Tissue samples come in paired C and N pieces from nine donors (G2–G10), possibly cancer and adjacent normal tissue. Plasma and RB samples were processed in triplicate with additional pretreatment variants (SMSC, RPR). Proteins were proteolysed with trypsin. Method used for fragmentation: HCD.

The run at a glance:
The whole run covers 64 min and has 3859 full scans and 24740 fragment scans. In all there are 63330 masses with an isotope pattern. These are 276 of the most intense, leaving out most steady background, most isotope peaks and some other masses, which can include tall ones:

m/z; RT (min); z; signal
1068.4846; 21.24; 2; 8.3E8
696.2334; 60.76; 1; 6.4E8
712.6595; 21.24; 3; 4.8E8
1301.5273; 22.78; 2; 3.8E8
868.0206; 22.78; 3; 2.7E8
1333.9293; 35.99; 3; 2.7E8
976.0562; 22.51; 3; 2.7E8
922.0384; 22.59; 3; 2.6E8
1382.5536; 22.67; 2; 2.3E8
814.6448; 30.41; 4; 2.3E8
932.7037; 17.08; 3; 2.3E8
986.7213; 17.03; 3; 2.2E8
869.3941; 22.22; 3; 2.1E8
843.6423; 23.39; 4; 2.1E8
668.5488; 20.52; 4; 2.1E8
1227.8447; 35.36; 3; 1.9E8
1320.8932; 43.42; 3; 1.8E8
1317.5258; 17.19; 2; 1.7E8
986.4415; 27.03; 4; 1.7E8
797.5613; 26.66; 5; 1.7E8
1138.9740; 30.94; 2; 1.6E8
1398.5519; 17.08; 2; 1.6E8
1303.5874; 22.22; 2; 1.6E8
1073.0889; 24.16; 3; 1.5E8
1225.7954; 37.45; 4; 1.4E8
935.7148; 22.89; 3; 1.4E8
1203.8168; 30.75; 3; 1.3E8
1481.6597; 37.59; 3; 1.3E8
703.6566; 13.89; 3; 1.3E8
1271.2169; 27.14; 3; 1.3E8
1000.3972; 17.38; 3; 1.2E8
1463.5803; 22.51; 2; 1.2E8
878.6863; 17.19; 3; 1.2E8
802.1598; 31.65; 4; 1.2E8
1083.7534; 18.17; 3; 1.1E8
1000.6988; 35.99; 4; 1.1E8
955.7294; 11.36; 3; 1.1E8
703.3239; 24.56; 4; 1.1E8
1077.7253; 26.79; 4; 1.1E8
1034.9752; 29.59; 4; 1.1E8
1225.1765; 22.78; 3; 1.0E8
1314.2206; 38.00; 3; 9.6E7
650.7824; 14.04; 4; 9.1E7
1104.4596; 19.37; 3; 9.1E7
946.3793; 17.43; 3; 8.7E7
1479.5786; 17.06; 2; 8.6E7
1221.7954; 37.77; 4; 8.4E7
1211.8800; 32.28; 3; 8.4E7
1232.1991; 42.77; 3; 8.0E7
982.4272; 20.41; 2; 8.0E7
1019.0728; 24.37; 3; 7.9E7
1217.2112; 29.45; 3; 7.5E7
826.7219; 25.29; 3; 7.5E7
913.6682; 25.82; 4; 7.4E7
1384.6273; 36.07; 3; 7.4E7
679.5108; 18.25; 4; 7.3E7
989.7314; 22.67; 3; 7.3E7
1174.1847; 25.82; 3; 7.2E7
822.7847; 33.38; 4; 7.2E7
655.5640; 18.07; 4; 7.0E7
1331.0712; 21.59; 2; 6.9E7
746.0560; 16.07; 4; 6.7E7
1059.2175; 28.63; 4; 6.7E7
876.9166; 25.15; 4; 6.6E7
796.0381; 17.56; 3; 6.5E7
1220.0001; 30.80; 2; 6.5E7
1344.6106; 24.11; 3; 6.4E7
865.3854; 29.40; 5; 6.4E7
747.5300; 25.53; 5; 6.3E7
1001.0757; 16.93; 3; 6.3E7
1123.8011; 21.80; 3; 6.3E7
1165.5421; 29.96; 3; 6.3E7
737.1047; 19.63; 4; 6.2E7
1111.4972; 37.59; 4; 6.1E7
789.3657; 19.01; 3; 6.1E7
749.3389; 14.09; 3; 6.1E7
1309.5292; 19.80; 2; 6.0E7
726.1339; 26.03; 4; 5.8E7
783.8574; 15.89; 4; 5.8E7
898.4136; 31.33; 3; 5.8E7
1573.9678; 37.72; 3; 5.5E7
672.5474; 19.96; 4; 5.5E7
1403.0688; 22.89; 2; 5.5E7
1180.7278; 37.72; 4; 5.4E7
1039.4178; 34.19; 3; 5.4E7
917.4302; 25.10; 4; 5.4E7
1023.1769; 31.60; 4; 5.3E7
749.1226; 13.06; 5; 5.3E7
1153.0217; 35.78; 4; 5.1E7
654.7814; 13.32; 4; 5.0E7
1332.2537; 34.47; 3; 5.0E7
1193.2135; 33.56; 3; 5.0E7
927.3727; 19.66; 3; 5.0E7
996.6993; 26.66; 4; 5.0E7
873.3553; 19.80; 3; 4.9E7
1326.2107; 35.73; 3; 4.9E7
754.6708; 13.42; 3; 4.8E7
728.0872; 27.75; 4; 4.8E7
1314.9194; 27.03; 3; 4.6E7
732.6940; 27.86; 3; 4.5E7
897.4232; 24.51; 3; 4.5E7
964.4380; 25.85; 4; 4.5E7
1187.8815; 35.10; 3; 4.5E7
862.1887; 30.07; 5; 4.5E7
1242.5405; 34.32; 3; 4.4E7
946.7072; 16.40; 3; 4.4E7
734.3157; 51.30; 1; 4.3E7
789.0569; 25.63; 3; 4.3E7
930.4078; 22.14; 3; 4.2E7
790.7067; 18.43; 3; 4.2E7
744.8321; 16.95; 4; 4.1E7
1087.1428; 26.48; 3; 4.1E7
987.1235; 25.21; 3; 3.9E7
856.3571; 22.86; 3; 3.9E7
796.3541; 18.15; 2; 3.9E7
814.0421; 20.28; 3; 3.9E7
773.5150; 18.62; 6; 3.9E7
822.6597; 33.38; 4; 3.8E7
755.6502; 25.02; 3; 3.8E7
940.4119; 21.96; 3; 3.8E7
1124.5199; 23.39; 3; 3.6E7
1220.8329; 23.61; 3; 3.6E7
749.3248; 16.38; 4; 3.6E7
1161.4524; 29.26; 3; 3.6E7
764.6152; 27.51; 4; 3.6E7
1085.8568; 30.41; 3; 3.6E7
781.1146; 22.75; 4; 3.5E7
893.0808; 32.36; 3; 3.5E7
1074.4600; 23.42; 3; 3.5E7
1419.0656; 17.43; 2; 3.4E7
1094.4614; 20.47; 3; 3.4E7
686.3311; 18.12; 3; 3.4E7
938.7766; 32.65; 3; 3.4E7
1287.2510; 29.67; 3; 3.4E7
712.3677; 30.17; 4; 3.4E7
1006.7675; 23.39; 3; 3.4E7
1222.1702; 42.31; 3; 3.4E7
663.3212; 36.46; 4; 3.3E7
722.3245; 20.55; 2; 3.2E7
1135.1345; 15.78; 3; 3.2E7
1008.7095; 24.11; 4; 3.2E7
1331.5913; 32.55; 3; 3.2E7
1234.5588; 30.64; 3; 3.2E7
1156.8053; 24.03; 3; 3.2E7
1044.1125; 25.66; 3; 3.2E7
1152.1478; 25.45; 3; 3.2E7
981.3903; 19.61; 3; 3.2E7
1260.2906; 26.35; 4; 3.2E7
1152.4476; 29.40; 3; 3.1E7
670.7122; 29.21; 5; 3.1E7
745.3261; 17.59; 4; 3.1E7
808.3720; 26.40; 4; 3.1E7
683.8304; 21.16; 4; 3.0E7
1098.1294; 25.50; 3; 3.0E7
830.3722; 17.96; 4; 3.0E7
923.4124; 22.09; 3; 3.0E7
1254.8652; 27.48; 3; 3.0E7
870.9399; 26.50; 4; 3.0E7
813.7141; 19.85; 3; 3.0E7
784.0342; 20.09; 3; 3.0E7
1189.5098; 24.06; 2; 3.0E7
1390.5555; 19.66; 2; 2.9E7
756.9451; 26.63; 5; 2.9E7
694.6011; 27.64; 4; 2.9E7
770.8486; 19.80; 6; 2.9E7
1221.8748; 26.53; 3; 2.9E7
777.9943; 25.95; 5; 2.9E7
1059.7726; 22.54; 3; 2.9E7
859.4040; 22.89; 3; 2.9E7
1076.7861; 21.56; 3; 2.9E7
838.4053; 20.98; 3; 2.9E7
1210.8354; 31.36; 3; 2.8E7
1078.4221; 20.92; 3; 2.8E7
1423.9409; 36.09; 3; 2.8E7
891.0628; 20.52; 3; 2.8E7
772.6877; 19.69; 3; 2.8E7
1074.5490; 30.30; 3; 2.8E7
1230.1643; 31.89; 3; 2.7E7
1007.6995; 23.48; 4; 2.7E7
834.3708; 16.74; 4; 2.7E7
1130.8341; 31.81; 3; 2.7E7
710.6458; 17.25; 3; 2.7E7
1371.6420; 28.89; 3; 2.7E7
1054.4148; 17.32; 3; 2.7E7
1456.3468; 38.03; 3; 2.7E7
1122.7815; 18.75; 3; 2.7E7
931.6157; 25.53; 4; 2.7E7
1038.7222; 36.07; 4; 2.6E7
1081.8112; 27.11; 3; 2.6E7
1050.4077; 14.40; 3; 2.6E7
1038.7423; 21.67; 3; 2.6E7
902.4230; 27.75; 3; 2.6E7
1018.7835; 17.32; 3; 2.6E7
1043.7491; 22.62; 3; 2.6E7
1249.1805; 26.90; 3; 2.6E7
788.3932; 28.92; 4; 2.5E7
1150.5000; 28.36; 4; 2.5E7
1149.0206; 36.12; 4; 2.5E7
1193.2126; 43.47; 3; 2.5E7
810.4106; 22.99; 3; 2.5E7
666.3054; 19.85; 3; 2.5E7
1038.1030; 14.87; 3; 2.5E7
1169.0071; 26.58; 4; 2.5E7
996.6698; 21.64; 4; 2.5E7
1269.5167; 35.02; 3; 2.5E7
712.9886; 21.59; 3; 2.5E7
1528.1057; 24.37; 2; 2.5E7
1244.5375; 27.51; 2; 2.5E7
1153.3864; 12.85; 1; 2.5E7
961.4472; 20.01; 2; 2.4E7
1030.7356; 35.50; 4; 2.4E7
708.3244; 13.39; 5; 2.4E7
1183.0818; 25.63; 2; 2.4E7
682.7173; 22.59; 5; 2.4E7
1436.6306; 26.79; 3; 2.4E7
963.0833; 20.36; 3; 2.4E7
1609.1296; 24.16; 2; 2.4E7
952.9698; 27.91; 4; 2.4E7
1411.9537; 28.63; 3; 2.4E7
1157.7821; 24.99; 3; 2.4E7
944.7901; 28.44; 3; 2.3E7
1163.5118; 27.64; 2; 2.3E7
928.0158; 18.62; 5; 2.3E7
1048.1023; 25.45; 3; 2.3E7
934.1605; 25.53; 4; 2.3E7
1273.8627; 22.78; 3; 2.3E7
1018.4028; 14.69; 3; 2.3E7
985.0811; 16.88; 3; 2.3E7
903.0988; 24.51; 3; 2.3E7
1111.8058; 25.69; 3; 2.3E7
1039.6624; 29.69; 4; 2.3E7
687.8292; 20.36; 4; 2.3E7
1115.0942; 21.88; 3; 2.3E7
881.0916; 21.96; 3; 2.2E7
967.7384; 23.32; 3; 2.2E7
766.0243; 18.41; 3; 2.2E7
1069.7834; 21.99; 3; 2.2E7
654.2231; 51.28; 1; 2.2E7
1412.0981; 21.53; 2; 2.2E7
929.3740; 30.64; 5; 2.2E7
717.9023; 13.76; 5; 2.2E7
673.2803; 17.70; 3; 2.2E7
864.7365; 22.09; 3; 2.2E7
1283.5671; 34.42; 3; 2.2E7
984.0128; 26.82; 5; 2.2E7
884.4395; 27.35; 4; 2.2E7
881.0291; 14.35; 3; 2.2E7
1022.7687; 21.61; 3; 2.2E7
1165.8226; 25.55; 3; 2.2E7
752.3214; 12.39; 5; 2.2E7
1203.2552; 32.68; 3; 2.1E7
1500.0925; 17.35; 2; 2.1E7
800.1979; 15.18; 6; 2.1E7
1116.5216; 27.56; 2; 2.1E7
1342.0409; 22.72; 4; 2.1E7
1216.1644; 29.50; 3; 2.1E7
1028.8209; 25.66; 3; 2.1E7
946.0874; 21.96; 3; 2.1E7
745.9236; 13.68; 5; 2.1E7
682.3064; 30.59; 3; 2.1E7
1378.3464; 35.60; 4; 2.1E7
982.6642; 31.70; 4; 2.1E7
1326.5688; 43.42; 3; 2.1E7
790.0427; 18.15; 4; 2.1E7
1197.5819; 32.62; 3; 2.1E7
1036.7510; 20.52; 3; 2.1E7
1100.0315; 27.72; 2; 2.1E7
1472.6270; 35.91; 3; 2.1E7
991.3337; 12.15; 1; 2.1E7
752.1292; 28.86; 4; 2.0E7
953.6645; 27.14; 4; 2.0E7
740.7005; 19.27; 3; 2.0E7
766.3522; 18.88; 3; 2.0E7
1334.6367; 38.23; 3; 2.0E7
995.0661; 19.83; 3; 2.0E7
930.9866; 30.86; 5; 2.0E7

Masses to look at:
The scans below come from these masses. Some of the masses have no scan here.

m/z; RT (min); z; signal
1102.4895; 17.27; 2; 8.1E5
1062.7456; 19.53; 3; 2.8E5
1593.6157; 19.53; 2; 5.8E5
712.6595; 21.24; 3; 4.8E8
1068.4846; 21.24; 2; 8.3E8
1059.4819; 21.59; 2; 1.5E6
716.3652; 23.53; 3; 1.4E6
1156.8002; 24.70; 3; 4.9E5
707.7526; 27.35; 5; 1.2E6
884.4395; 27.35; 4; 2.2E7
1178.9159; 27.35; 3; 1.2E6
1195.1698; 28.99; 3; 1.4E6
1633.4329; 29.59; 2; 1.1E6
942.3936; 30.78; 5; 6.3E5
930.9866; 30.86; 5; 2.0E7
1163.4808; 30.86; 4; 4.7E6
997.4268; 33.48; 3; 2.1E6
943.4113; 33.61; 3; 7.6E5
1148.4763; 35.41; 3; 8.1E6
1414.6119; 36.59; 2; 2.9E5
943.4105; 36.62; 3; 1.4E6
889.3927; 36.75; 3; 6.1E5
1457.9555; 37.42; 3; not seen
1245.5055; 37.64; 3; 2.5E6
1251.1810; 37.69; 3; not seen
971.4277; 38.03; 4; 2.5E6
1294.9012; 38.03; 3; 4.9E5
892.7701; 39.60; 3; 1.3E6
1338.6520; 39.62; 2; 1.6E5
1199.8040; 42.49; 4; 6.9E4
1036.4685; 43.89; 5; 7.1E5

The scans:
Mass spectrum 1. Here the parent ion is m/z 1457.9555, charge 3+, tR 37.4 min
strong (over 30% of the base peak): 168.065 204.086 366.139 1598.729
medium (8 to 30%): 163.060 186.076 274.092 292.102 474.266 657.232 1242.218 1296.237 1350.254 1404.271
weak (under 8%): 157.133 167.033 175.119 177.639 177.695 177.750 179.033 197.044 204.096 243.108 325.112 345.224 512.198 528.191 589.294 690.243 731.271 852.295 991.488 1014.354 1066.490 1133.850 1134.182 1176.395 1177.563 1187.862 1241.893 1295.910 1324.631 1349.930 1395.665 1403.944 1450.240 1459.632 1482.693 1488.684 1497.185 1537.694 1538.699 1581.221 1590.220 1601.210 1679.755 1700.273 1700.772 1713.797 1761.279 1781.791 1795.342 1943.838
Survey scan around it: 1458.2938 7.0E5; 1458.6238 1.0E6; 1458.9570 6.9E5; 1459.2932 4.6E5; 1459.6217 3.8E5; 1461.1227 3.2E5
Peptide: AINQGNYGWQAGNHSAFWGMTLDEGIR carrying about 1378 Da of N-glycan of unsettled composition (0.90)
Ions assigned:
  157.13 a2
  168.07 HexNAc-2H2O
  175.12 y1
  186.08 HexNAc-H2O
  204.09 HexNAc
  243.11 int. NQ
  345.22 y3
  366.14 HexHexNAc
  474.27 y4
  528.19 Hex2HexNAc
  589.29 y5
  991.49 y9
  1133.85 Y2^3+
  1134.18 Y2^3+ isotope
  1177.56 y10
  1187.86 Y3^3+
  1241.89 Y4^3+
  1295.91 Y5^3+
  1296.24 Y5^3+ isotope
  1324.63 y11
  1395.67 y12
  1482.69 y13
  1497.19 Y0^2+
  1700.27 Y2^2+
  1700.77 Y2^2+ isotope

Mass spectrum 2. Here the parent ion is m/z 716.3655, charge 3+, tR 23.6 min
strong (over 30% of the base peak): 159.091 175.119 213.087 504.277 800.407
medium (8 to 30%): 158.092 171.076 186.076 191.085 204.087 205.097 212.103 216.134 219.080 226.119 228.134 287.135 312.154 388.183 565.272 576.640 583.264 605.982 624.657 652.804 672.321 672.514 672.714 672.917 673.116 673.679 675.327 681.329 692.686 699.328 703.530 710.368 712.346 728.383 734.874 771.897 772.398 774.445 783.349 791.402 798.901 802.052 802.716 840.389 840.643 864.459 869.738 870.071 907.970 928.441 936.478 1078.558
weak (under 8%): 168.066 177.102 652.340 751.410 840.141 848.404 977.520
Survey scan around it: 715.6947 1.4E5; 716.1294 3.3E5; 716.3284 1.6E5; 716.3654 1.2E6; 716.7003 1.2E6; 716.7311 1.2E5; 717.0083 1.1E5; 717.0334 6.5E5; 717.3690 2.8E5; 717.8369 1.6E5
Peptide: AGFGSKGSSSSVTSRVYQVSR (0.90)
Ions assigned:
  158.09 y1-NH3
  175.12 y1
  624.66 y18^3+
  652.34 y5
  673.68 y19^3+
  692.69 y20^3+
  710.37 parent-H2O^3+
  728.38 y13^2+
  751.41 y6
  771.90 y14^2+
  772.40 y14^2+ isotope
  791.40 y15-H2O^2+
  800.41 y15^2+
  864.46 y16^2+
  907.97 y17^2+
  936.48 y18^2+
  977.52 y8-NH3
  1078.56 y9-NH3

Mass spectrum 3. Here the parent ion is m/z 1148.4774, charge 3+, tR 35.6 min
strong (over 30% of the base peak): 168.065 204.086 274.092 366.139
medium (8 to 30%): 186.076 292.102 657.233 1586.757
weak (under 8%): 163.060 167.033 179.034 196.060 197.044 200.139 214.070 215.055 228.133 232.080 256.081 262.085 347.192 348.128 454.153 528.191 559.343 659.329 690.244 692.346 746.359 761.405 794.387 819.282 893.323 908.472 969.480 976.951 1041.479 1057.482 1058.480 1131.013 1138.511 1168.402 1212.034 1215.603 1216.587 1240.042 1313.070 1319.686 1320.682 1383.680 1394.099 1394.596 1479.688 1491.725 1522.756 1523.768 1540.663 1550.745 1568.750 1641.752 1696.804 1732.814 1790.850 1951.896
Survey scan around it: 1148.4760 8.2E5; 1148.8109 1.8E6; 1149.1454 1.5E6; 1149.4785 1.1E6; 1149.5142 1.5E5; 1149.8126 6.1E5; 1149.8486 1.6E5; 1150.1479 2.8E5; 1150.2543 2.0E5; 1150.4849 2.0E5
Peptide: N[Glycan:HexNAc4Hex5Fuc1NeuAc1]M[Oxidation]TLFSDLVAEK (0.90)
Ions assigned:
  168.07 HexNAc-2H2O
  186.08 HexNAc-H2O
  204.09 HexNAc
  262.09 b2
  274.09 NeuAc-H2O
  292.10 NeuAc
  347.19 y3
  366.14 HexHexNAc
  528.19 Hex2HexNAc
  559.34 y5
  657.23 HexHexNAcNeuAc
  692.35 Y0^2+
  761.41 y7
  908.47 y8
  1057.48 Y4^2+
  1383.68 Y0
  1586.76 Y1
  1732.81 Y1+Fuc
  1951.90 Y3

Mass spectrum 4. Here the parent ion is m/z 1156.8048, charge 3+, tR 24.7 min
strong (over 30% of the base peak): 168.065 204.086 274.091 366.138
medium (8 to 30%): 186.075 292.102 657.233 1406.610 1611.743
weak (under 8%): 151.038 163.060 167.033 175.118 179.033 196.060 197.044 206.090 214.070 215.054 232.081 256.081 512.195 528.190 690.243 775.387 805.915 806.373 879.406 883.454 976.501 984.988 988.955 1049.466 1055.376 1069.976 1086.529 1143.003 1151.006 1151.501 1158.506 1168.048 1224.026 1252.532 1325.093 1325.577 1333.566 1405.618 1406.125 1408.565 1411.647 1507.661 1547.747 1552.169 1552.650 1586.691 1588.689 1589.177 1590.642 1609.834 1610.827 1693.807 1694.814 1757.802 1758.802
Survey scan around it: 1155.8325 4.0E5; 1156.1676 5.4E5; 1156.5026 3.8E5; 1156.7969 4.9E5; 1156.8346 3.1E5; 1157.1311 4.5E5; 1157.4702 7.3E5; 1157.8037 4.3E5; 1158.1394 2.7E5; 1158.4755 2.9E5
Peptide: unassigned

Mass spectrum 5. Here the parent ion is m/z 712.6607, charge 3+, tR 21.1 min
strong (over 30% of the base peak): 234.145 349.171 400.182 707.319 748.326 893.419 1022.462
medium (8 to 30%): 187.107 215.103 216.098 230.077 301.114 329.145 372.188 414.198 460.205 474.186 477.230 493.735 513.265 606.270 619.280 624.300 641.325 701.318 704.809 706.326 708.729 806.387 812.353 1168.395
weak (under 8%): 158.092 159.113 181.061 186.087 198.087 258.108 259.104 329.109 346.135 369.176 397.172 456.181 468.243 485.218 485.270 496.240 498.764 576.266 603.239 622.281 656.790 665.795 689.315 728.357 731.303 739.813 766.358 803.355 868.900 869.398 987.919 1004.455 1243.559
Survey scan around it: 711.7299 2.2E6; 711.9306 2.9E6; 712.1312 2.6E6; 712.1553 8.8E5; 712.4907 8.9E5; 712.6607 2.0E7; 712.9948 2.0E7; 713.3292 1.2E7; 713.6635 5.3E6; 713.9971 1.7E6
Peptide: VDNALQSGNSQESVTEQDSK (0.99)
Ions assigned:
  158.09 int. NA-CO
  186.09 int. NA
  187.11 a2
  198.09 int. QS-H2O
  215.10 b2
  216.10 int. QS
  230.08 int. DN
  234.15 y2
  258.11 int. QE
  259.10 int. SGN
  301.11 int. DNA
  329.15 b3
  346.14 int. SGNS
  349.17 y3
  372.19 a4
  400.18 b4
  414.20 int. DNAL
  460.21 y4-NH3
  477.23 y4
  485.27 a5
  496.24 b5-NH3
  513.27 b5
  606.27 y5
  619.28 y11^2+
  624.30 b6-NH3
  641.33 b6
  689.32 y6-H2O
  704.81 y13^2+
  707.32 y6
  728.36 b7
  739.81 y14-NH3^2+
  748.33 y14^2+
  803.36 y15-H2O^2+
  806.39 y7
  812.35 y15^2+
  868.90 y16^2+
  869.40 y16^2+ isotope
  893.42 y8
  1004.46 y9-H2O
  1022.46 y9
  1243.56 b12

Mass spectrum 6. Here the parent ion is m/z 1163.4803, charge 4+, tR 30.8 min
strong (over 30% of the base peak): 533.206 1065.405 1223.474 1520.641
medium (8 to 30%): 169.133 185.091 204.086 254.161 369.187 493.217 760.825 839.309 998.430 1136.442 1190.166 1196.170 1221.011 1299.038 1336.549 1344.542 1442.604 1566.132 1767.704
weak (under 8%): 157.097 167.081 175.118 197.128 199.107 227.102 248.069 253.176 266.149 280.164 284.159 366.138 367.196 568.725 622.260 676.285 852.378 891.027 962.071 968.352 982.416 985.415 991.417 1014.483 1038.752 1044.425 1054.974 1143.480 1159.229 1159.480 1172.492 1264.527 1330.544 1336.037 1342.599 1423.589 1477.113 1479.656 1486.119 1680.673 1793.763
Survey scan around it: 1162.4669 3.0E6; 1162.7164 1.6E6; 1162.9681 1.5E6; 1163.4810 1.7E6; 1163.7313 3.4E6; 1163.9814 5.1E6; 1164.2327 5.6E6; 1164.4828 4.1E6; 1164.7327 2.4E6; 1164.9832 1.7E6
Peptide: RPDFC[Carbamidomethyl]PLQC[Carbamidomethyl]PAHSHYELC[Carbamidomethyl]GDSC[Carbamidomethyl]PVSC[Carbamidomethyl]PSLSAPEGC[Carbamidomethyl]ESAC[Carbamidomethyl]R (0.99)
Ions assigned:
  157.10 int. PS-CO
  167.08 int. PS-H2O
  169.13 int. PV-CO
  175.12 y1
  185.09 int. PS
  197.13 int. PV
  199.11 int. PE-CO
  227.10 int. PE
  248.07 int. SC[Carbamidomethyl]
  254.16 b2
  266.15 int. PVS-H2O
  284.16 int. PVS
  369.19 b3
  493.22 y4
  533.21 y9^2+
  568.73 y10^2+
  622.26 y5
  676.29 b5
  760.83 y14^2+
  839.31 y7
  852.38 b14^2+
  962.07 b24^3+
  968.35 y8
  982.42 y18^2+
  998.43 b16^2+
  1014.48 b8
  1044.43 b26^3+
  1054.97 b17^2+
  1065.41 y9
  1136.44 y10
  1143.48 b29^3+
  1159.23 parent-NH3^4+
  1159.48 parent-NH3^4+ isotope
  1172.49 b30^3+
  1196.17 b31^3+
  1221.01 b20^2+
  1223.47 y11
  1264.53 b21^2+
  1336.04 b22-NH3^2+
  1336.55 y12
  1342.60 b11
  1344.54 b22^2+
  1423.59 y13
  1442.60 b24^2+
  1477.11 b25-H2O^2+
  1479.66 b12
  1486.12 b25^2+
  1520.64 y14
  1566.13 b26^2+
  1680.67 y15
  1767.70 y16
  1793.76 b31^2+

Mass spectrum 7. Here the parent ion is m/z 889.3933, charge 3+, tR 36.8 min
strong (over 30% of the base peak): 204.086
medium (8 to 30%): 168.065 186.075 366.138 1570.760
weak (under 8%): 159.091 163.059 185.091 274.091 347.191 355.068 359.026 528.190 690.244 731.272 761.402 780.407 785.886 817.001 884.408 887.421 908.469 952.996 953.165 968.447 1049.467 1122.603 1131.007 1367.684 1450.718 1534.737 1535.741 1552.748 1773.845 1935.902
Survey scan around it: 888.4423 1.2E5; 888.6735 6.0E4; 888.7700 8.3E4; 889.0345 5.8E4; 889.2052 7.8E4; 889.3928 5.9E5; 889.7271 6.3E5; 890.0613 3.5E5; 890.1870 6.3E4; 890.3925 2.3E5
Peptide: N[Glycan:HexNAc4Hex3]MTLFSDLVAEK (0.90)
Ions assigned:
  168.07 HexNAc-2H2O
  186.08 HexNAc-H2O
  204.09 HexNAc
  347.19 y3
  366.14 HexHexNAc
  528.19 Hex2HexNAc
  761.40 y7
  785.89 Y1^2+
  887.42 Y2^2+
  908.47 y8
  968.45 Y3^2+
  1049.47 Y4^2+
  1122.60 y10
  1367.68 Y0
  1570.76 Y1
  1773.85 Y2
  1935.90 Y3

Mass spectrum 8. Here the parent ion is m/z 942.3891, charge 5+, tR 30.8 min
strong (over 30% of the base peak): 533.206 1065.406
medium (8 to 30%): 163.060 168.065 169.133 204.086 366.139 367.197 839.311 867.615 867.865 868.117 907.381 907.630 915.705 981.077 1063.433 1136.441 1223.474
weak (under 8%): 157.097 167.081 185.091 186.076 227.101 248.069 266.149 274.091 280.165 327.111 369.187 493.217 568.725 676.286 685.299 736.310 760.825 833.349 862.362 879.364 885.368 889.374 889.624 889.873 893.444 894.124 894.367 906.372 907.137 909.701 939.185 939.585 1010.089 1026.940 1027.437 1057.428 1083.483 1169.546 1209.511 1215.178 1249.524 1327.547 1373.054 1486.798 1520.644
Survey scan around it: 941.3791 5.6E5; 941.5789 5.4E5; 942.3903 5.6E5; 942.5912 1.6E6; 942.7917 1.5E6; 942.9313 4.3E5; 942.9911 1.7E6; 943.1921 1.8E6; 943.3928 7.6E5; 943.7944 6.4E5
Peptide: RPDFC[Carbamidomethyl]PLQC[Carbamidomethyl]PAH[Carbamidomethyl]SHYELC[Carbamidomethyl]GDSC[Carbamidomethyl]PVSC[Carbamidomethyl]PSLSAPEGC[Carbamidomethyl]ESAC[Carbamidomethyl]R (0.15); else RPDFC[Carbamidomethyl]PLQC[Carbamidomethyl]PAHSH[Carbamidomethyl]YELC[Carbamidomethyl]GDSC[Carbamidomethyl]PVSC[Carbamidomethyl]PSLSAPEGC[Carbamidomethyl]ESAC[Carbamidomethyl]R (0.15); else something unlisted (0.70)
Ions assigned, taking the likeliest candidate:
  157.10 int. PS-CO
  167.08 int. PS-H2O
  185.09 int. PS
  227.10 int. PE
  248.07 int. SC[Carbamidomethyl]
  369.19 b3
  493.22 y4
  533.21 y9^2+
  568.73 y10^2+
  676.29 b5
  760.83 y14^2+
  833.35 b20^3+
  839.31 y7
  862.36 b21^3+
  915.71 b22^3+
  981.08 b24^3+
  1010.09 b25^3+
  1026.94 b16^2+
  1027.44 b16^2+ isotope
  1063.43 b26^3+
  1065.41 y9
  1083.48 b17^2+
  1136.44 y10
  1215.18 b31^3+
  1223.47 y11
  1249.52 b20^2+
  1373.05 b22^2+
  1520.64 y14

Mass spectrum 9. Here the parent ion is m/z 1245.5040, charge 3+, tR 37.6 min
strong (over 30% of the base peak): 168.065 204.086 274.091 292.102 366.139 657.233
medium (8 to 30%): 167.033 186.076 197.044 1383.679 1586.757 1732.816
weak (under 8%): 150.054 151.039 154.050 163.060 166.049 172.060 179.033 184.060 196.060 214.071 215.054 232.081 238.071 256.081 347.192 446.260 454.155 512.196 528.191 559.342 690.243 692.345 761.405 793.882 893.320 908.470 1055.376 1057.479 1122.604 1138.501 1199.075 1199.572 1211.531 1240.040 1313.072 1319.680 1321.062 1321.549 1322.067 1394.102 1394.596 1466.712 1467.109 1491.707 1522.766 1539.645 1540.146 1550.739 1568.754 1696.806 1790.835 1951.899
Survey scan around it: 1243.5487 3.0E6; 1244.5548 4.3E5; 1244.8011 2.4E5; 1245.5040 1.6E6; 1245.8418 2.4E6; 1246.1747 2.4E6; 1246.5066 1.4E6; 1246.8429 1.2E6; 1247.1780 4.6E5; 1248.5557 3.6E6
Peptide: N[Glycan:HexNAc4Hex5Fuc1NeuAc2]M[Oxidation]TLFSDLVAEK (0.90)
Ions assigned:
  168.07 HexNAc-2H2O
  186.08 HexNAc-H2O
  204.09 HexNAc
  274.09 NeuAc-H2O
  292.10 NeuAc
  347.19 y3
  366.14 HexHexNAc
  446.26 y4
  512.20 HexHexNAcFuc
  528.19 Hex2HexNAc
  559.34 y5
  657.23 HexHexNAcNeuAc
  692.35 Y0^2+
  761.41 y7
  793.88 Y1^2+
  908.47 y8
  1057.48 Y4^2+
  1122.60 y10
  1138.50 Y5^2+
  1383.68 Y0
  1586.76 Y1
  1732.82 Y1+Fuc
  1951.90 Y3

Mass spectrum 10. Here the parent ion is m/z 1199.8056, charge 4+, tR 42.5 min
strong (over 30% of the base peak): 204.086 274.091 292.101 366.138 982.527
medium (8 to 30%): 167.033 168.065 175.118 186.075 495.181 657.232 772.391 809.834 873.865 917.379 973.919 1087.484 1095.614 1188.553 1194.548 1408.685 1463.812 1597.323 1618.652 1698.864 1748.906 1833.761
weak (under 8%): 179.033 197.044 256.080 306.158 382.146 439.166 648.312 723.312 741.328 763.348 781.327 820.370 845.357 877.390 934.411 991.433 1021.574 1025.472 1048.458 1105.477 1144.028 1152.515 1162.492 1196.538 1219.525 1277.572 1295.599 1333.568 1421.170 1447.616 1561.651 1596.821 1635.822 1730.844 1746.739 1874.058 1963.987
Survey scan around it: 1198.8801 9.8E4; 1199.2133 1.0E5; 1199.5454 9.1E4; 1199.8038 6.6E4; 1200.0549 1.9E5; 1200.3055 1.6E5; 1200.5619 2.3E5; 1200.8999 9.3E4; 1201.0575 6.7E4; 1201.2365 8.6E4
Peptide: no peptide assigned

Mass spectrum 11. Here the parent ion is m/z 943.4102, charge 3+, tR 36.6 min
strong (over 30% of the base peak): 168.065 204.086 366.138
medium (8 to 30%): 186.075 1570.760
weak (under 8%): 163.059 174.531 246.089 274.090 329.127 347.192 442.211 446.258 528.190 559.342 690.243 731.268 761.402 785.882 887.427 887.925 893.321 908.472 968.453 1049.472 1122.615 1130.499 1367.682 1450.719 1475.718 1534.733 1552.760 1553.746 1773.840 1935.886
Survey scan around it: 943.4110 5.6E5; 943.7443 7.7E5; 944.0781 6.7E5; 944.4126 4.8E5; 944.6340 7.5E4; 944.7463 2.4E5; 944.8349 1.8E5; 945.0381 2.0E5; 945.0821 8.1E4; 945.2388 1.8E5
Peptide: N[Glycan:HexNAc4Hex4]MTLFSDLVAEK (0.90)
Ions assigned:
  168.07 HexNAc-2H2O
  186.08 HexNAc-H2O
  204.09 HexNAc
  246.09 b2
  329.13 b3-H2O
  347.19 y3
  366.14 HexHexNAc
  442.21 b4-H2O
  446.26 y4
  528.19 Hex2HexNAc
  559.34 y5
  761.40 y7
  785.88 Y1^2+
  887.43 Y2^2+
  887.93 Y2^2+ isotope
  908.47 y8
  968.45 Y3^2+
  1049.47 Y4^2+
  1122.62 y10
  1130.50 Y5^2+
  1367.68 Y0
  1570.76 Y1
  1773.84 Y2
  1935.89 Y3

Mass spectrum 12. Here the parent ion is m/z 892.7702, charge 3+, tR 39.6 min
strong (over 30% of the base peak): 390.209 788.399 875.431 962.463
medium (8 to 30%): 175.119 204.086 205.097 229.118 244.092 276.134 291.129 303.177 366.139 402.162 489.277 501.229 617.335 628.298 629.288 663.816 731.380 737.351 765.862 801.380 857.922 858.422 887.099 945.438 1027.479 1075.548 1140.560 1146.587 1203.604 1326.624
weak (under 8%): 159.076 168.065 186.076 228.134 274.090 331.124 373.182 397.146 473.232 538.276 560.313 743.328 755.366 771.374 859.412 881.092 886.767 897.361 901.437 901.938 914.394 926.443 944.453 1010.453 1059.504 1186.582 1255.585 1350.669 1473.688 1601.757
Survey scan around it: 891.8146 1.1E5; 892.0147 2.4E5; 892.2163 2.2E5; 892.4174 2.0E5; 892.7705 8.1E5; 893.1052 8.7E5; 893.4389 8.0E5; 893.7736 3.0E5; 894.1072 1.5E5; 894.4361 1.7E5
Peptide: ASDQVQNNGLIDAFGALSSGNGAVSQR (0.99)
Ions assigned:
  159.08 b2
  175.12 y1
  205.10 int. FG
  228.13 int. QV
  229.12 int. ID
  244.09 int. DQ
  276.13 int. AFG
  303.18 y2
  331.12 int. SDQ
  373.18 y3-NH3
  390.21 y3
  402.16 b4
  473.23 a5
  489.28 y4
  501.23 b5
  538.28 y11^2+
  560.31 y5
  617.34 y6
  629.29 b6
  731.38 y7
  743.33 b7
  771.37 y8-NH3
  788.40 y8
  875.43 y9
  886.77 parent-H2O^3+
  887.10 parent-NH3^3+
  897.36 b9-NH3
  914.39 b9
  944.45 y10-H2O
  945.44 y10-NH3
  962.46 y10
  1010.45 b10-NH3
  1027.48 b10
  1075.55 y11
  1140.56 b11
  1146.59 y12
  1186.58 y13-NH3
  1203.60 y13
  1255.59 b12
  1326.62 b13
  1350.67 y14
  1473.69 b14
  1601.76 b16

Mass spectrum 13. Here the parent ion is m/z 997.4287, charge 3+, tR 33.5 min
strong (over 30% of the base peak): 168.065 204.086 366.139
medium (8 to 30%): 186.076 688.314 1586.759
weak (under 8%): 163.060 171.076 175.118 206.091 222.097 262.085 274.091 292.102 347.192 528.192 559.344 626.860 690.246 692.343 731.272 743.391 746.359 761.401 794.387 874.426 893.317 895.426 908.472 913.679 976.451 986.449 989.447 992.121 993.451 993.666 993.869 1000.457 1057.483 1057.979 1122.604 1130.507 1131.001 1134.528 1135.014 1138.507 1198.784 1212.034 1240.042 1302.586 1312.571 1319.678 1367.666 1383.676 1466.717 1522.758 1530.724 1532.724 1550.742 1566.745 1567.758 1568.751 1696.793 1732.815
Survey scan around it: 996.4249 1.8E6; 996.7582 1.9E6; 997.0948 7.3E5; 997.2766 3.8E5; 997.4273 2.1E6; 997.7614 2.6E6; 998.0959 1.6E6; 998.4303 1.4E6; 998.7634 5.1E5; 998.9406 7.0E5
Peptide: NM[Oxidation]TLFSDLVAEK with an N-glycan of about 1607 Da, composition not settled (0.90)
Ions assigned:
  168.07 HexNAc-2H2O
  186.08 HexNAc-H2O
  204.09 HexNAc
  262.09 b2
  347.19 y3
  366.14 HexHexNAc
  528.19 Hex2HexNAc
  559.34 y5
  692.34 Y0^2+
  743.39 y7-H2O
  761.40 y7
  874.43 b8-CH4SO
  895.43 Y2^2+
  908.47 y8
  976.45 Y3^2+
  1057.48 Y4^2+
  1057.98 Y4^2+ isotope
  1122.60 y10
  1138.51 Y5^2+
  1383.68 Y0
  1586.76 Y1
  1732.82 Y1+Fuc

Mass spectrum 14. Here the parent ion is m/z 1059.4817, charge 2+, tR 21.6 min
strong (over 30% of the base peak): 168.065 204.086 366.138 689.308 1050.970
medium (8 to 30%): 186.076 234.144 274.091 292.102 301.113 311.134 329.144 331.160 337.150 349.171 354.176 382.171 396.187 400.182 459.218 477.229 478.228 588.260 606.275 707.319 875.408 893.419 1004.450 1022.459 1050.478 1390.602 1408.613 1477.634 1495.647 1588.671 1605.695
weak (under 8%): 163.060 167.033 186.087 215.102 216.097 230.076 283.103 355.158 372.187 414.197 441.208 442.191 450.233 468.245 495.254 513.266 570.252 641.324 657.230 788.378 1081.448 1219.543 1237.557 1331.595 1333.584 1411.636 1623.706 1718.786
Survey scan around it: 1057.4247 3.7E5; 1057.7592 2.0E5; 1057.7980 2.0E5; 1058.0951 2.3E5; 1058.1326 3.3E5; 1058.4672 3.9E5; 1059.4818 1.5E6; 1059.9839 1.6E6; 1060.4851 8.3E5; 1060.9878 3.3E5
Peptide: no peptide assigned

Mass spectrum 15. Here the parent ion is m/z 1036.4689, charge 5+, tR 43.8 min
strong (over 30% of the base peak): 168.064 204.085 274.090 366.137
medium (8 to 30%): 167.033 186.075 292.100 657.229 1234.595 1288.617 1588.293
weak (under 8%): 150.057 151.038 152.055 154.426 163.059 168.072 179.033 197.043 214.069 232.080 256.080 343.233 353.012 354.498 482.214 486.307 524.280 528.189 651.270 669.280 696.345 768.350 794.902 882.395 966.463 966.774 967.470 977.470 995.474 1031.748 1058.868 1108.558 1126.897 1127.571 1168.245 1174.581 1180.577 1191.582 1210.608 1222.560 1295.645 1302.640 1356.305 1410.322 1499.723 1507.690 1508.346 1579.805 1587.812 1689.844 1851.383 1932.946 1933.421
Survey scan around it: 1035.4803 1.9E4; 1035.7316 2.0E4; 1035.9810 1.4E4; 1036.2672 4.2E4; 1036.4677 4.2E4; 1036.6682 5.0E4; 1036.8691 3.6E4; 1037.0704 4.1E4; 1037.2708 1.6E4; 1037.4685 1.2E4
Peptide: ESVTDHVNLITPLEKPLQN[Glycan:HexNAc4Hex5NeuAc2]FTLC[Carbamidomethyl]FR via the M+2 peak (0.90)
Ions assigned:
  168.06 HexNAc-2H2O
  186.08 HexNAc-H2O
  204.09 HexNAc
  274.09 NeuAc-H2O
  292.10 NeuAc
  366.14 HexHexNAc
  482.21 y3
  528.19 Hex2HexNAc
  651.27 b6-H2O
  657.23 HexHexNAcNeuAc
  669.28 b6
  696.35 y5
  768.35 b7
  882.40 b8
  977.47 b9-H2O
  995.47 b9
  1058.87 Y1^3+
  1108.56 b10
  1180.58 y9-H2O
  1191.58 b11-H2O
  1234.60 Y4^3+
  1288.62 Y5^3+
  1295.65 y10
  1587.81 Y1^2+
  1851.38 Y4^2+

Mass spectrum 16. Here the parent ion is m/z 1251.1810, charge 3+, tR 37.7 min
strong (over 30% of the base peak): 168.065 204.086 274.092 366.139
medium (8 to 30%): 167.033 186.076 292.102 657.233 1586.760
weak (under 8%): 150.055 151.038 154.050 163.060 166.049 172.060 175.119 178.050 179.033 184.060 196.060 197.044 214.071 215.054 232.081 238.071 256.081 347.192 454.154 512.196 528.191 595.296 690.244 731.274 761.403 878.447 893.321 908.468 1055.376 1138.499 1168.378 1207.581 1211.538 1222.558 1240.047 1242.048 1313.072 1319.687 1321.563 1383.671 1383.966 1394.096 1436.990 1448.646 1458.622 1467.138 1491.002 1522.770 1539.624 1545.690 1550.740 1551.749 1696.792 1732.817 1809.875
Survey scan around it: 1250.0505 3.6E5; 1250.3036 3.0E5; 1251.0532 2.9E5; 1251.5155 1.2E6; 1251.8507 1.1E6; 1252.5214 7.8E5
Peptide: NM[Oxidation]TLFSDLVAEK plus an N-glycan near 2368 Da; its composition is open (0.90)
Ions assigned:
  168.07 HexNAc-2H2O
  186.08 HexNAc-H2O
  204.09 HexNAc
  274.09 NeuAc-H2O
  292.10 NeuAc
  347.19 y3
  366.14 HexHexNAc
  512.20 HexHexNAcFuc
  528.19 Hex2HexNAc
  657.23 HexHexNAcNeuAc
  761.40 y7
  908.47 y8
  1138.50 Y5^2+
  1383.67 Y0
  1586.76 Y1
  1732.82 Y1+Fuc

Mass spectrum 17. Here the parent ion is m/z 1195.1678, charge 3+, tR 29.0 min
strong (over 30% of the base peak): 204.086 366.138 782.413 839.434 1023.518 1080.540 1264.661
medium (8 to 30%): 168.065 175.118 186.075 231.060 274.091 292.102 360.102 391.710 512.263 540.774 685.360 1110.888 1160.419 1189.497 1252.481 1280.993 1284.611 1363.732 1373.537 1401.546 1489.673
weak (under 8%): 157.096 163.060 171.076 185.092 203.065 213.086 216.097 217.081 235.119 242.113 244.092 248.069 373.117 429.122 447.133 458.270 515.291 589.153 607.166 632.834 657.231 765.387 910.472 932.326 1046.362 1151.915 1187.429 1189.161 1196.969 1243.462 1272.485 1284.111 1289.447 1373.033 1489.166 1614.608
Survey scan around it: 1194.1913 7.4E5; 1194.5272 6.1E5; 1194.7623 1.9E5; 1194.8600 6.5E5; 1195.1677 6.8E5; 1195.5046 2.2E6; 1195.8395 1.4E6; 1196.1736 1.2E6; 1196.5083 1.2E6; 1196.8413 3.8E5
Peptide: DDESC[Carbamidomethyl]PDLPHSC[Carbamidomethyl]SC[Carbamidomethyl]SETNEVALGP[Oxidation]AGPP[Oxidation]GGP[Oxidation]GLR (0.75); else something unlisted (0.25)
Ions assigned:
  157.10 int. P[Oxidation]A-CO
  171.08 int. GP[Oxidation]
  175.12 y1
  185.09 int. P[Oxidation]A
  203.07 a2
  213.09 int. PD
  216.10 int. TN
  217.08 int. ES
  231.06 b2
  235.12 int. PH
  242.11 int. GP[Oxidation]A
  244.09 int. NE
  248.07 int. SC[Carbamidomethyl]
  360.10 b3
  373.12 int. C[Carbamidomethyl]PD
  391.71 y8^2+
  429.12 b4-H2O
  447.13 b4
  458.27 y4
  512.26 y11^2+
  515.29 y5
  540.77 y12^2+
  589.15 b5-H2O
  607.17 b5
  632.83 y14^2+
  685.36 y7
  765.39 y8-NH3
  782.41 y8
  839.43 y9
  910.47 y10
  932.33 b8
  1023.52 y11
  1046.36 b18^2+
  1080.54 y12
  1110.89 b19^2+
  1151.92 b20-NH3^2+
  1160.42 b20^2+
  1187.43 b21-NH3^2+
  1189.16 parent-H2O^3+
  1189.50 parent-NH3^3+
  1252.48 b22^2+
  1264.66 y14
  1272.49 b23-NH3^2+
  1280.99 b23^2+
  1363.73 y15
  1373.03 b25^2+
  1373.54 b25^2+ isotope
  1401.55 b26^2+
  1489.17 y29^2+
  1489.67 y29^2+ isotope

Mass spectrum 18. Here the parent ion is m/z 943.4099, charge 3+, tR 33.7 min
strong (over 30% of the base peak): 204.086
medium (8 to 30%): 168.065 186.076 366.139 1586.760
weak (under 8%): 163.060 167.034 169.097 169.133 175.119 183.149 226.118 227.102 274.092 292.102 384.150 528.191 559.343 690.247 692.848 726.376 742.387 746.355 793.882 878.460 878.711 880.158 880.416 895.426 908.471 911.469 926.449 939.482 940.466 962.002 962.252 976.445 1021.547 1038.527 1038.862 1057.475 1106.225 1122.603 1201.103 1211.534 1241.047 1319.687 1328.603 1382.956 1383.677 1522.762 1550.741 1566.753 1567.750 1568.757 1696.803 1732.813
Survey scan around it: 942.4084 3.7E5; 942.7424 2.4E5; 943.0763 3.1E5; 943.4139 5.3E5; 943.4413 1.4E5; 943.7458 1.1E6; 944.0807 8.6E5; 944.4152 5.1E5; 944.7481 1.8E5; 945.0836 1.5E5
Peptide: NM[Oxidation]TLFSDLVAEK with an N-glycan of about 1445 Da, composition not settled (0.90)
Ions assigned:
  168.07 HexNAc-2H2O
  186.08 HexNAc-H2O
  204.09 HexNAc
  366.14 HexHexNAc
  528.19 Hex2HexNAc
  559.34 y5
  793.88 Y1^2+
  895.43 Y2^2+
  908.47 y8
  976.45 Y3^2+
  1021.55 y9
  1057.48 Y4^2+
  1122.60 y10
  1383.68 Y0
  1586.76 Y1
  1732.81 Y1+Fuc

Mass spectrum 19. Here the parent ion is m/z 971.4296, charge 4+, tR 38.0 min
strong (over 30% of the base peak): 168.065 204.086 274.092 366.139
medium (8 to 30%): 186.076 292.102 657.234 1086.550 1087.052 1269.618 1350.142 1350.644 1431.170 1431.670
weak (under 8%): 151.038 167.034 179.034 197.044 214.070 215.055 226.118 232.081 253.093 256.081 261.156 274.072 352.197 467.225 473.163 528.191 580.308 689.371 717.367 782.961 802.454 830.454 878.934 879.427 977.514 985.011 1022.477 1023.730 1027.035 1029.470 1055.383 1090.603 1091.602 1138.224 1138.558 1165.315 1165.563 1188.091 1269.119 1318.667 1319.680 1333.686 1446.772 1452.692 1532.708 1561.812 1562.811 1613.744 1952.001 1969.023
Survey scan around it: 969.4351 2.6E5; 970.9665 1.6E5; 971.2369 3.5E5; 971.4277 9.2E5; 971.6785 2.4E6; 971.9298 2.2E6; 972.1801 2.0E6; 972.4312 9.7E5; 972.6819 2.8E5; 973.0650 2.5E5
Peptide: TIHDLHLFIENIDFN[Glycan:HexNAc4Hex5NeuAc1]K (0.90)
Ions assigned:
  168.07 HexNAc-2H2O
  186.08 HexNAc-H2O
  204.09 HexNAc
  253.09 int. HD
  261.16 y2
  274.09 NeuAc-H2O
  292.10 NeuAc
  352.20 b3
  366.14 HexHexNAc
  467.23 b4
  528.19 Hex2HexNAc
  580.31 b5
  657.23 HexHexNAcNeuAc
  689.37 a6
  717.37 b6
  802.45 a7
  830.45 b7
  879.43 y7
  977.51 b8
  985.01 Y0^2+
  1086.55 Y1^2+
  1087.05 Y1^2+ isotope
  1090.60 b9
  1091.60 b9 isotope
  1188.09 Y2^2+
  1269.12 Y3^2+
  1269.62 Y3^2+ isotope
  1333.69 b11
  1350.14 Y4^2+
  1350.64 Y4^2+ isotope
  1431.17 Y5^2+
  1431.67 Y5^2+ isotope
  1446.77 b12
  1561.81 b13
  1562.81 b13 isotope
  1969.02 Y0

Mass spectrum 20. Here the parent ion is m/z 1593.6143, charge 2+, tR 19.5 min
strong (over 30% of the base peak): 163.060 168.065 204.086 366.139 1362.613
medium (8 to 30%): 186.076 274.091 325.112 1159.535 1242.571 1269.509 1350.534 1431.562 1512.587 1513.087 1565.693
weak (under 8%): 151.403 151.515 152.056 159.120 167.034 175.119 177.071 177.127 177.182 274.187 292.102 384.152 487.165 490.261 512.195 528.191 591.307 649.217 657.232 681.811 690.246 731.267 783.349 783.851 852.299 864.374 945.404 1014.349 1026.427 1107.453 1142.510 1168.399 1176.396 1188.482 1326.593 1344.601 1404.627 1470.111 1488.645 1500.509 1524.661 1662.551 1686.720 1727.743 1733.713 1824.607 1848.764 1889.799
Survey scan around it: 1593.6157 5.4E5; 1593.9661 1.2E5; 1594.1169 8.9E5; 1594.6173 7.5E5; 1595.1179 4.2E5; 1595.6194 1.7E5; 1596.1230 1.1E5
Peptide: YGYANTSEVR plus an N-glycan near 2027 Da; its composition is open (0.90)
Ions assigned:
  168.07 HexNAc-2H2O
  175.12 y1
  186.08 HexNAc-H2O
  204.09 HexNAc
  274.19 y2
  366.14 HexHexNAc
  384.15 b3
  490.26 y4
  528.19 Hex2HexNAc
  591.31 y5
  681.81 Y1^2+
  783.35 Y2^2+
  783.85 Y2^2+ isotope
  864.37 Y3^2+
  945.40 Y4^2+
  1026.43 Y5^2+
  1159.54 Y0
  1362.61 Y1
  1565.69 Y2
  1727.74 Y3
  1889.80 Y4

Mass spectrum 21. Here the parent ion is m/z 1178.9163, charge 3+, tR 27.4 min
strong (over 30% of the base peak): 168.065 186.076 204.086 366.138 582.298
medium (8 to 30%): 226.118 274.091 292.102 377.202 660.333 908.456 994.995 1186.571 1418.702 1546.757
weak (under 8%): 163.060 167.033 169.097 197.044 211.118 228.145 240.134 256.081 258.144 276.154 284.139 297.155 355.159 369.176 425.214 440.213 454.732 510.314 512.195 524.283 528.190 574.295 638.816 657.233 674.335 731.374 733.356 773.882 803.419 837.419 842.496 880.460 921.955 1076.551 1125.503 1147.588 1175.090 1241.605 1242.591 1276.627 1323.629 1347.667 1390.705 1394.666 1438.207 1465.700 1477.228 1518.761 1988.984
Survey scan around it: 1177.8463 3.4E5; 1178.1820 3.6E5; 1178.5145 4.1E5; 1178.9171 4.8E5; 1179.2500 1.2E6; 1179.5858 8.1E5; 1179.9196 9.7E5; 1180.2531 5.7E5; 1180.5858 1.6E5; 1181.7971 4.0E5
Peptide: ARPAADPTGAPAAEAAQPQAQVAAHPEQTAPWTEK (0.99)
Ions assigned:
  211.12 b2-NH3
  226.12 int. GAP
  228.15 b2
  240.13 int. PAA
  258.14 y2-H2O
  276.15 y2
  297.16 int. AQP
  355.16 int. PEQ
  369.18 int. PAAE
  377.20 y3
  425.21 int. AQPQ
  440.21 int. PAAEA
  454.73 b10^2+
  524.28 int. PQAQV
  574.30 b13^2+
  582.30 b6
  638.82 b14^2+
  660.33 y5
  674.34 b15^2+
  731.37 y6
  733.36 y13^2+
  773.88 b17^2+
  837.42 b9
  880.46 a10
  908.46 b10
  921.96 b20^2+
  995.00 y18^2+
  1076.55 b12
  1147.59 b13
  1175.09 b25^2+
  1186.57 y10
  1276.63 b14
  1323.63 y11
  1347.67 b15
  1390.71 a16
  1394.67 y12
  1418.70 b16
  1438.21 b30^2+
  1465.70 y13
  1477.23 y29^2+
  1518.76 a17
  1546.76 b17
  1988.98 y18

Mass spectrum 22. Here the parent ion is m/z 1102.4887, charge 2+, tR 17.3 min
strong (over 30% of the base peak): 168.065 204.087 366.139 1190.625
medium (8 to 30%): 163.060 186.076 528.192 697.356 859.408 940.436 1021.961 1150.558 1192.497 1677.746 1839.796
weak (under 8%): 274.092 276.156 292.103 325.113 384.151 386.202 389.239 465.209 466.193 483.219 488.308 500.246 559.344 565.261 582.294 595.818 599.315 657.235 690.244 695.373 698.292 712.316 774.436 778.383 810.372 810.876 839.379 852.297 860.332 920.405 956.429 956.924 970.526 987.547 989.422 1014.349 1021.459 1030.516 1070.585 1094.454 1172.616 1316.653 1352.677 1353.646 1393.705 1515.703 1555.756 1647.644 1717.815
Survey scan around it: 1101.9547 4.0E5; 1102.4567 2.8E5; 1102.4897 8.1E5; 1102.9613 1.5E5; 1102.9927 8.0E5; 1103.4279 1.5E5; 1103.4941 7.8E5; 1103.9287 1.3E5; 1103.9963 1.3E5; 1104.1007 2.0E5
Peptide: VNNTAVIEK plus an N-glycan near 1216 Da; its composition is open (0.90)
Ions assigned:
  168.07 HexNAc-2H2O
  186.08 HexNAc-H2O
  204.09 HexNAc
  276.16 y2
  366.14 HexHexNAc
  386.20 int. NTAV
  389.24 y3
  483.22 b5-NH3
  488.31 y4
  500.25 b5
  528.19 Hex2HexNAc
  559.34 y5
  595.82 Y1^2+
  599.32 b6
  695.37 b7-NH3
  697.36 Y2^2+
  774.44 y7
  778.38 Y3^2+
  859.41 Y4^2+
  940.44 Y5^2+
  987.55 Y0
  1190.63 Y1
  1393.71 Y2
  1555.76 Y3
  1717.82 Y4

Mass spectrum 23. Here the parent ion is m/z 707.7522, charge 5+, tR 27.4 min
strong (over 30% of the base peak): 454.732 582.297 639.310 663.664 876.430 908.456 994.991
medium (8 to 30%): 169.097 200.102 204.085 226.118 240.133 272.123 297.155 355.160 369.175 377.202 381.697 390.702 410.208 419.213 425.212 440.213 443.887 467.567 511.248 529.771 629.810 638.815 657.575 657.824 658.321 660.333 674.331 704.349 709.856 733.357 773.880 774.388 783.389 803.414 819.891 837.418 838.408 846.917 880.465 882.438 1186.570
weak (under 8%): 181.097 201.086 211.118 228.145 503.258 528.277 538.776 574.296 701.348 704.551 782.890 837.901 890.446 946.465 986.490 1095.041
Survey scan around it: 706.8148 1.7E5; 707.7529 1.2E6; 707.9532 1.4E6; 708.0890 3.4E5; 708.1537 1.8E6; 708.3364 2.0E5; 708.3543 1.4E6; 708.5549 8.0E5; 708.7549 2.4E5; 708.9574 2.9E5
Same neutral mass as scan 21, at another charge and at about the same time. Recurring here: that scan's b14^2+, b15^2+, b17^2+, y3, y5, y10, y13^2+ and y18^2+.
Peptide: ARPAADPTGAPAAEAAQPQAQVAAHPEQTAPWTEK (0.99)
Ions assigned:
  169.10 int. PA
  200.10 int. AQ
  201.09 int. AE
  211.12 b2-NH3
  226.12 int. QP
  228.15 b2
  240.13 int. PAA
  272.12 int. AAE
  297.16 int. AQP
  355.16 int. PEQ
  369.18 int. PAAE
  377.20 y3
  381.70 b8-H2O^2+
  390.70 b8^2+
  410.21 b9-H2O^2+
  419.21 b9^2+
  425.21 int. AQPQ
  440.21 int. PAAEA
  454.73 b10^2+
  503.26 b11^2+
  511.25 int. PAAEAA
  529.77 b12-H2O^2+
  538.78 b12^2+
  574.30 b13^2+
  582.30 b6
  629.81 b14-H2O^2+
  638.82 b14^2+
  660.33 y5
  663.66 y18^3+
  674.33 b15^2+
  704.35 parent-NH3^5+
  704.55 parent-NH3^5+ isotope
  709.86 b16^2+
  733.36 y13^2+
  773.88 b17^2+
  774.39 b17^2+ isotope
  782.89 y14^2+
  783.39 y14^2+ isotope
  837.42 b9
  838.41 y15-NH3^2+
  846.92 y15^2+
  876.43 y25^3+
  880.47 a10
  882.44 y16^2+
  890.45 b10-H2O
  908.46 b10
  946.47 y17^2+
  994.99 y18^2+
  1186.57 y10

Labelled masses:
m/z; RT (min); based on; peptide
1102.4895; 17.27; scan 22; VNNTAVIEK with an N-glycan of about 1216 Da, composition not settled
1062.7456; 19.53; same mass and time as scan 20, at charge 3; YGYANTSEVR plus an N-glycan near 2027 Da; its composition is open
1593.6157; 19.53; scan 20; YGYANTSEVR, glycosylated (about 2027 Da of glycan, composition uncertain)
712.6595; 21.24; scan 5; VDNALQSGNSQESVTEQDSK
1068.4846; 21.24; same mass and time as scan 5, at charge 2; VDNALQSGNSQESVTEQDSK
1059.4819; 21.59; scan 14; unlabelled
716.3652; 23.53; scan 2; AGFGSKGSSSSVTSRVYQVSR
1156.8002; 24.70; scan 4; unlabelled
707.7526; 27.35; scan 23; ARPAADPTGAPAAEAAQPQAQVAAHPEQTAPWTEK
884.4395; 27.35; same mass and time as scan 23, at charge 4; ARPAADPTGAPAAEAAQPQAQVAAHPEQTAPWTEK
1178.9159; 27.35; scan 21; ARPAADPTGAPAAEAAQPQAQVAAHPEQTAPWTEK
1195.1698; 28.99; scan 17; DDESC[Carbamidomethyl]PDLPHSC[Carbamidomethyl]SC[Carbamidomethyl]SETNEVALGP[Oxidation]AGPP[Oxidation]GGP[Oxidation]GLR (uncertain)
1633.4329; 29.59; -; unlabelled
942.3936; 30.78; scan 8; RPDFC[Carbamidomethyl]PLQC[Carbamidomethyl]PAH[Carbamidomethyl]SHYELC[Carbamidomethyl]GDSC[Carbamidomethyl]PVSC[Carbamidomethyl]PSLSAPEGC[Carbamidomethyl]ESAC[Carbamidomethyl]R (only a guess)
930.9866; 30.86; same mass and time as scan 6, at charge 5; RPDFC[Carbamidomethyl]PLQC[Carbamidomethyl]PAHSHYELC[Carbamidomethyl]GDSC[Carbamidomethyl]PVSC[Carbamidomethyl]PSLSAPEGC[Carbamidomethyl]ESAC[Carbamidomethyl]R
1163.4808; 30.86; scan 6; RPDFC[Carbamidomethyl]PLQC[Carbamidomethyl]PAHSHYELC[Carbamidomethyl]GDSC[Carbamidomethyl]PVSC[Carbamidomethyl]PSLSAPEGC[Carbamidomethyl]ESAC[Carbamidomethyl]R
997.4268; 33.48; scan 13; NM[Oxidation]TLFSDLVAEK carrying about 1607 Da of N-glycan of unsettled composition
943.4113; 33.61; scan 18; NM[Oxidation]TLFSDLVAEK carrying about 1445 Da of N-glycan of unsettled composition
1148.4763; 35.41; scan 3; N[Glycan:HexNAc4Hex5Fuc1NeuAc1]M[Oxidation]TLFSDLVAEK
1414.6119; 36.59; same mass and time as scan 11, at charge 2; N[Glycan:HexNAc4Hex4]MTLFSDLVAEK
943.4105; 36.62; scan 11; N[Glycan:HexNAc4Hex4]MTLFSDLVAEK
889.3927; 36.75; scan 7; N[Glycan:HexNAc4Hex3]MTLFSDLVAEK
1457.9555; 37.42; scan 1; AINQGNYGWQAGNHSAFWGMTLDEGIR carrying about 1378 Da of N-glycan of unsettled composition
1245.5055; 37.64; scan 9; N[Glycan:HexNAc4Hex5Fuc1NeuAc2]M[Oxidation]TLFSDLVAEK
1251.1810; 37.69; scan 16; NM[Oxidation]TLFSDLVAEK with an N-glycan of about 2368 Da, composition not settled
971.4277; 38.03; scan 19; TIHDLHLFIENIDFN[Glycan:HexNAc4Hex5NeuAc1]K
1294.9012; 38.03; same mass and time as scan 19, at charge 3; TIHDLHLFIENIDFN[Glycan:HexNAc4Hex5NeuAc1]K
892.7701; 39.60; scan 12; ASDQVQNNGLIDAFGALSSGNGAVSQR
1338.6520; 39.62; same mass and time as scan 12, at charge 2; ASDQVQNNGLIDAFGALSSGNGAVSQR
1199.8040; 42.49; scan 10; unlabelled
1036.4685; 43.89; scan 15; ESVTDHVNLITPLEKPLQN[Glycan:HexNAc4Hex5NeuAc2]FTLC[Carbamidomethyl]FR via the M+2 peak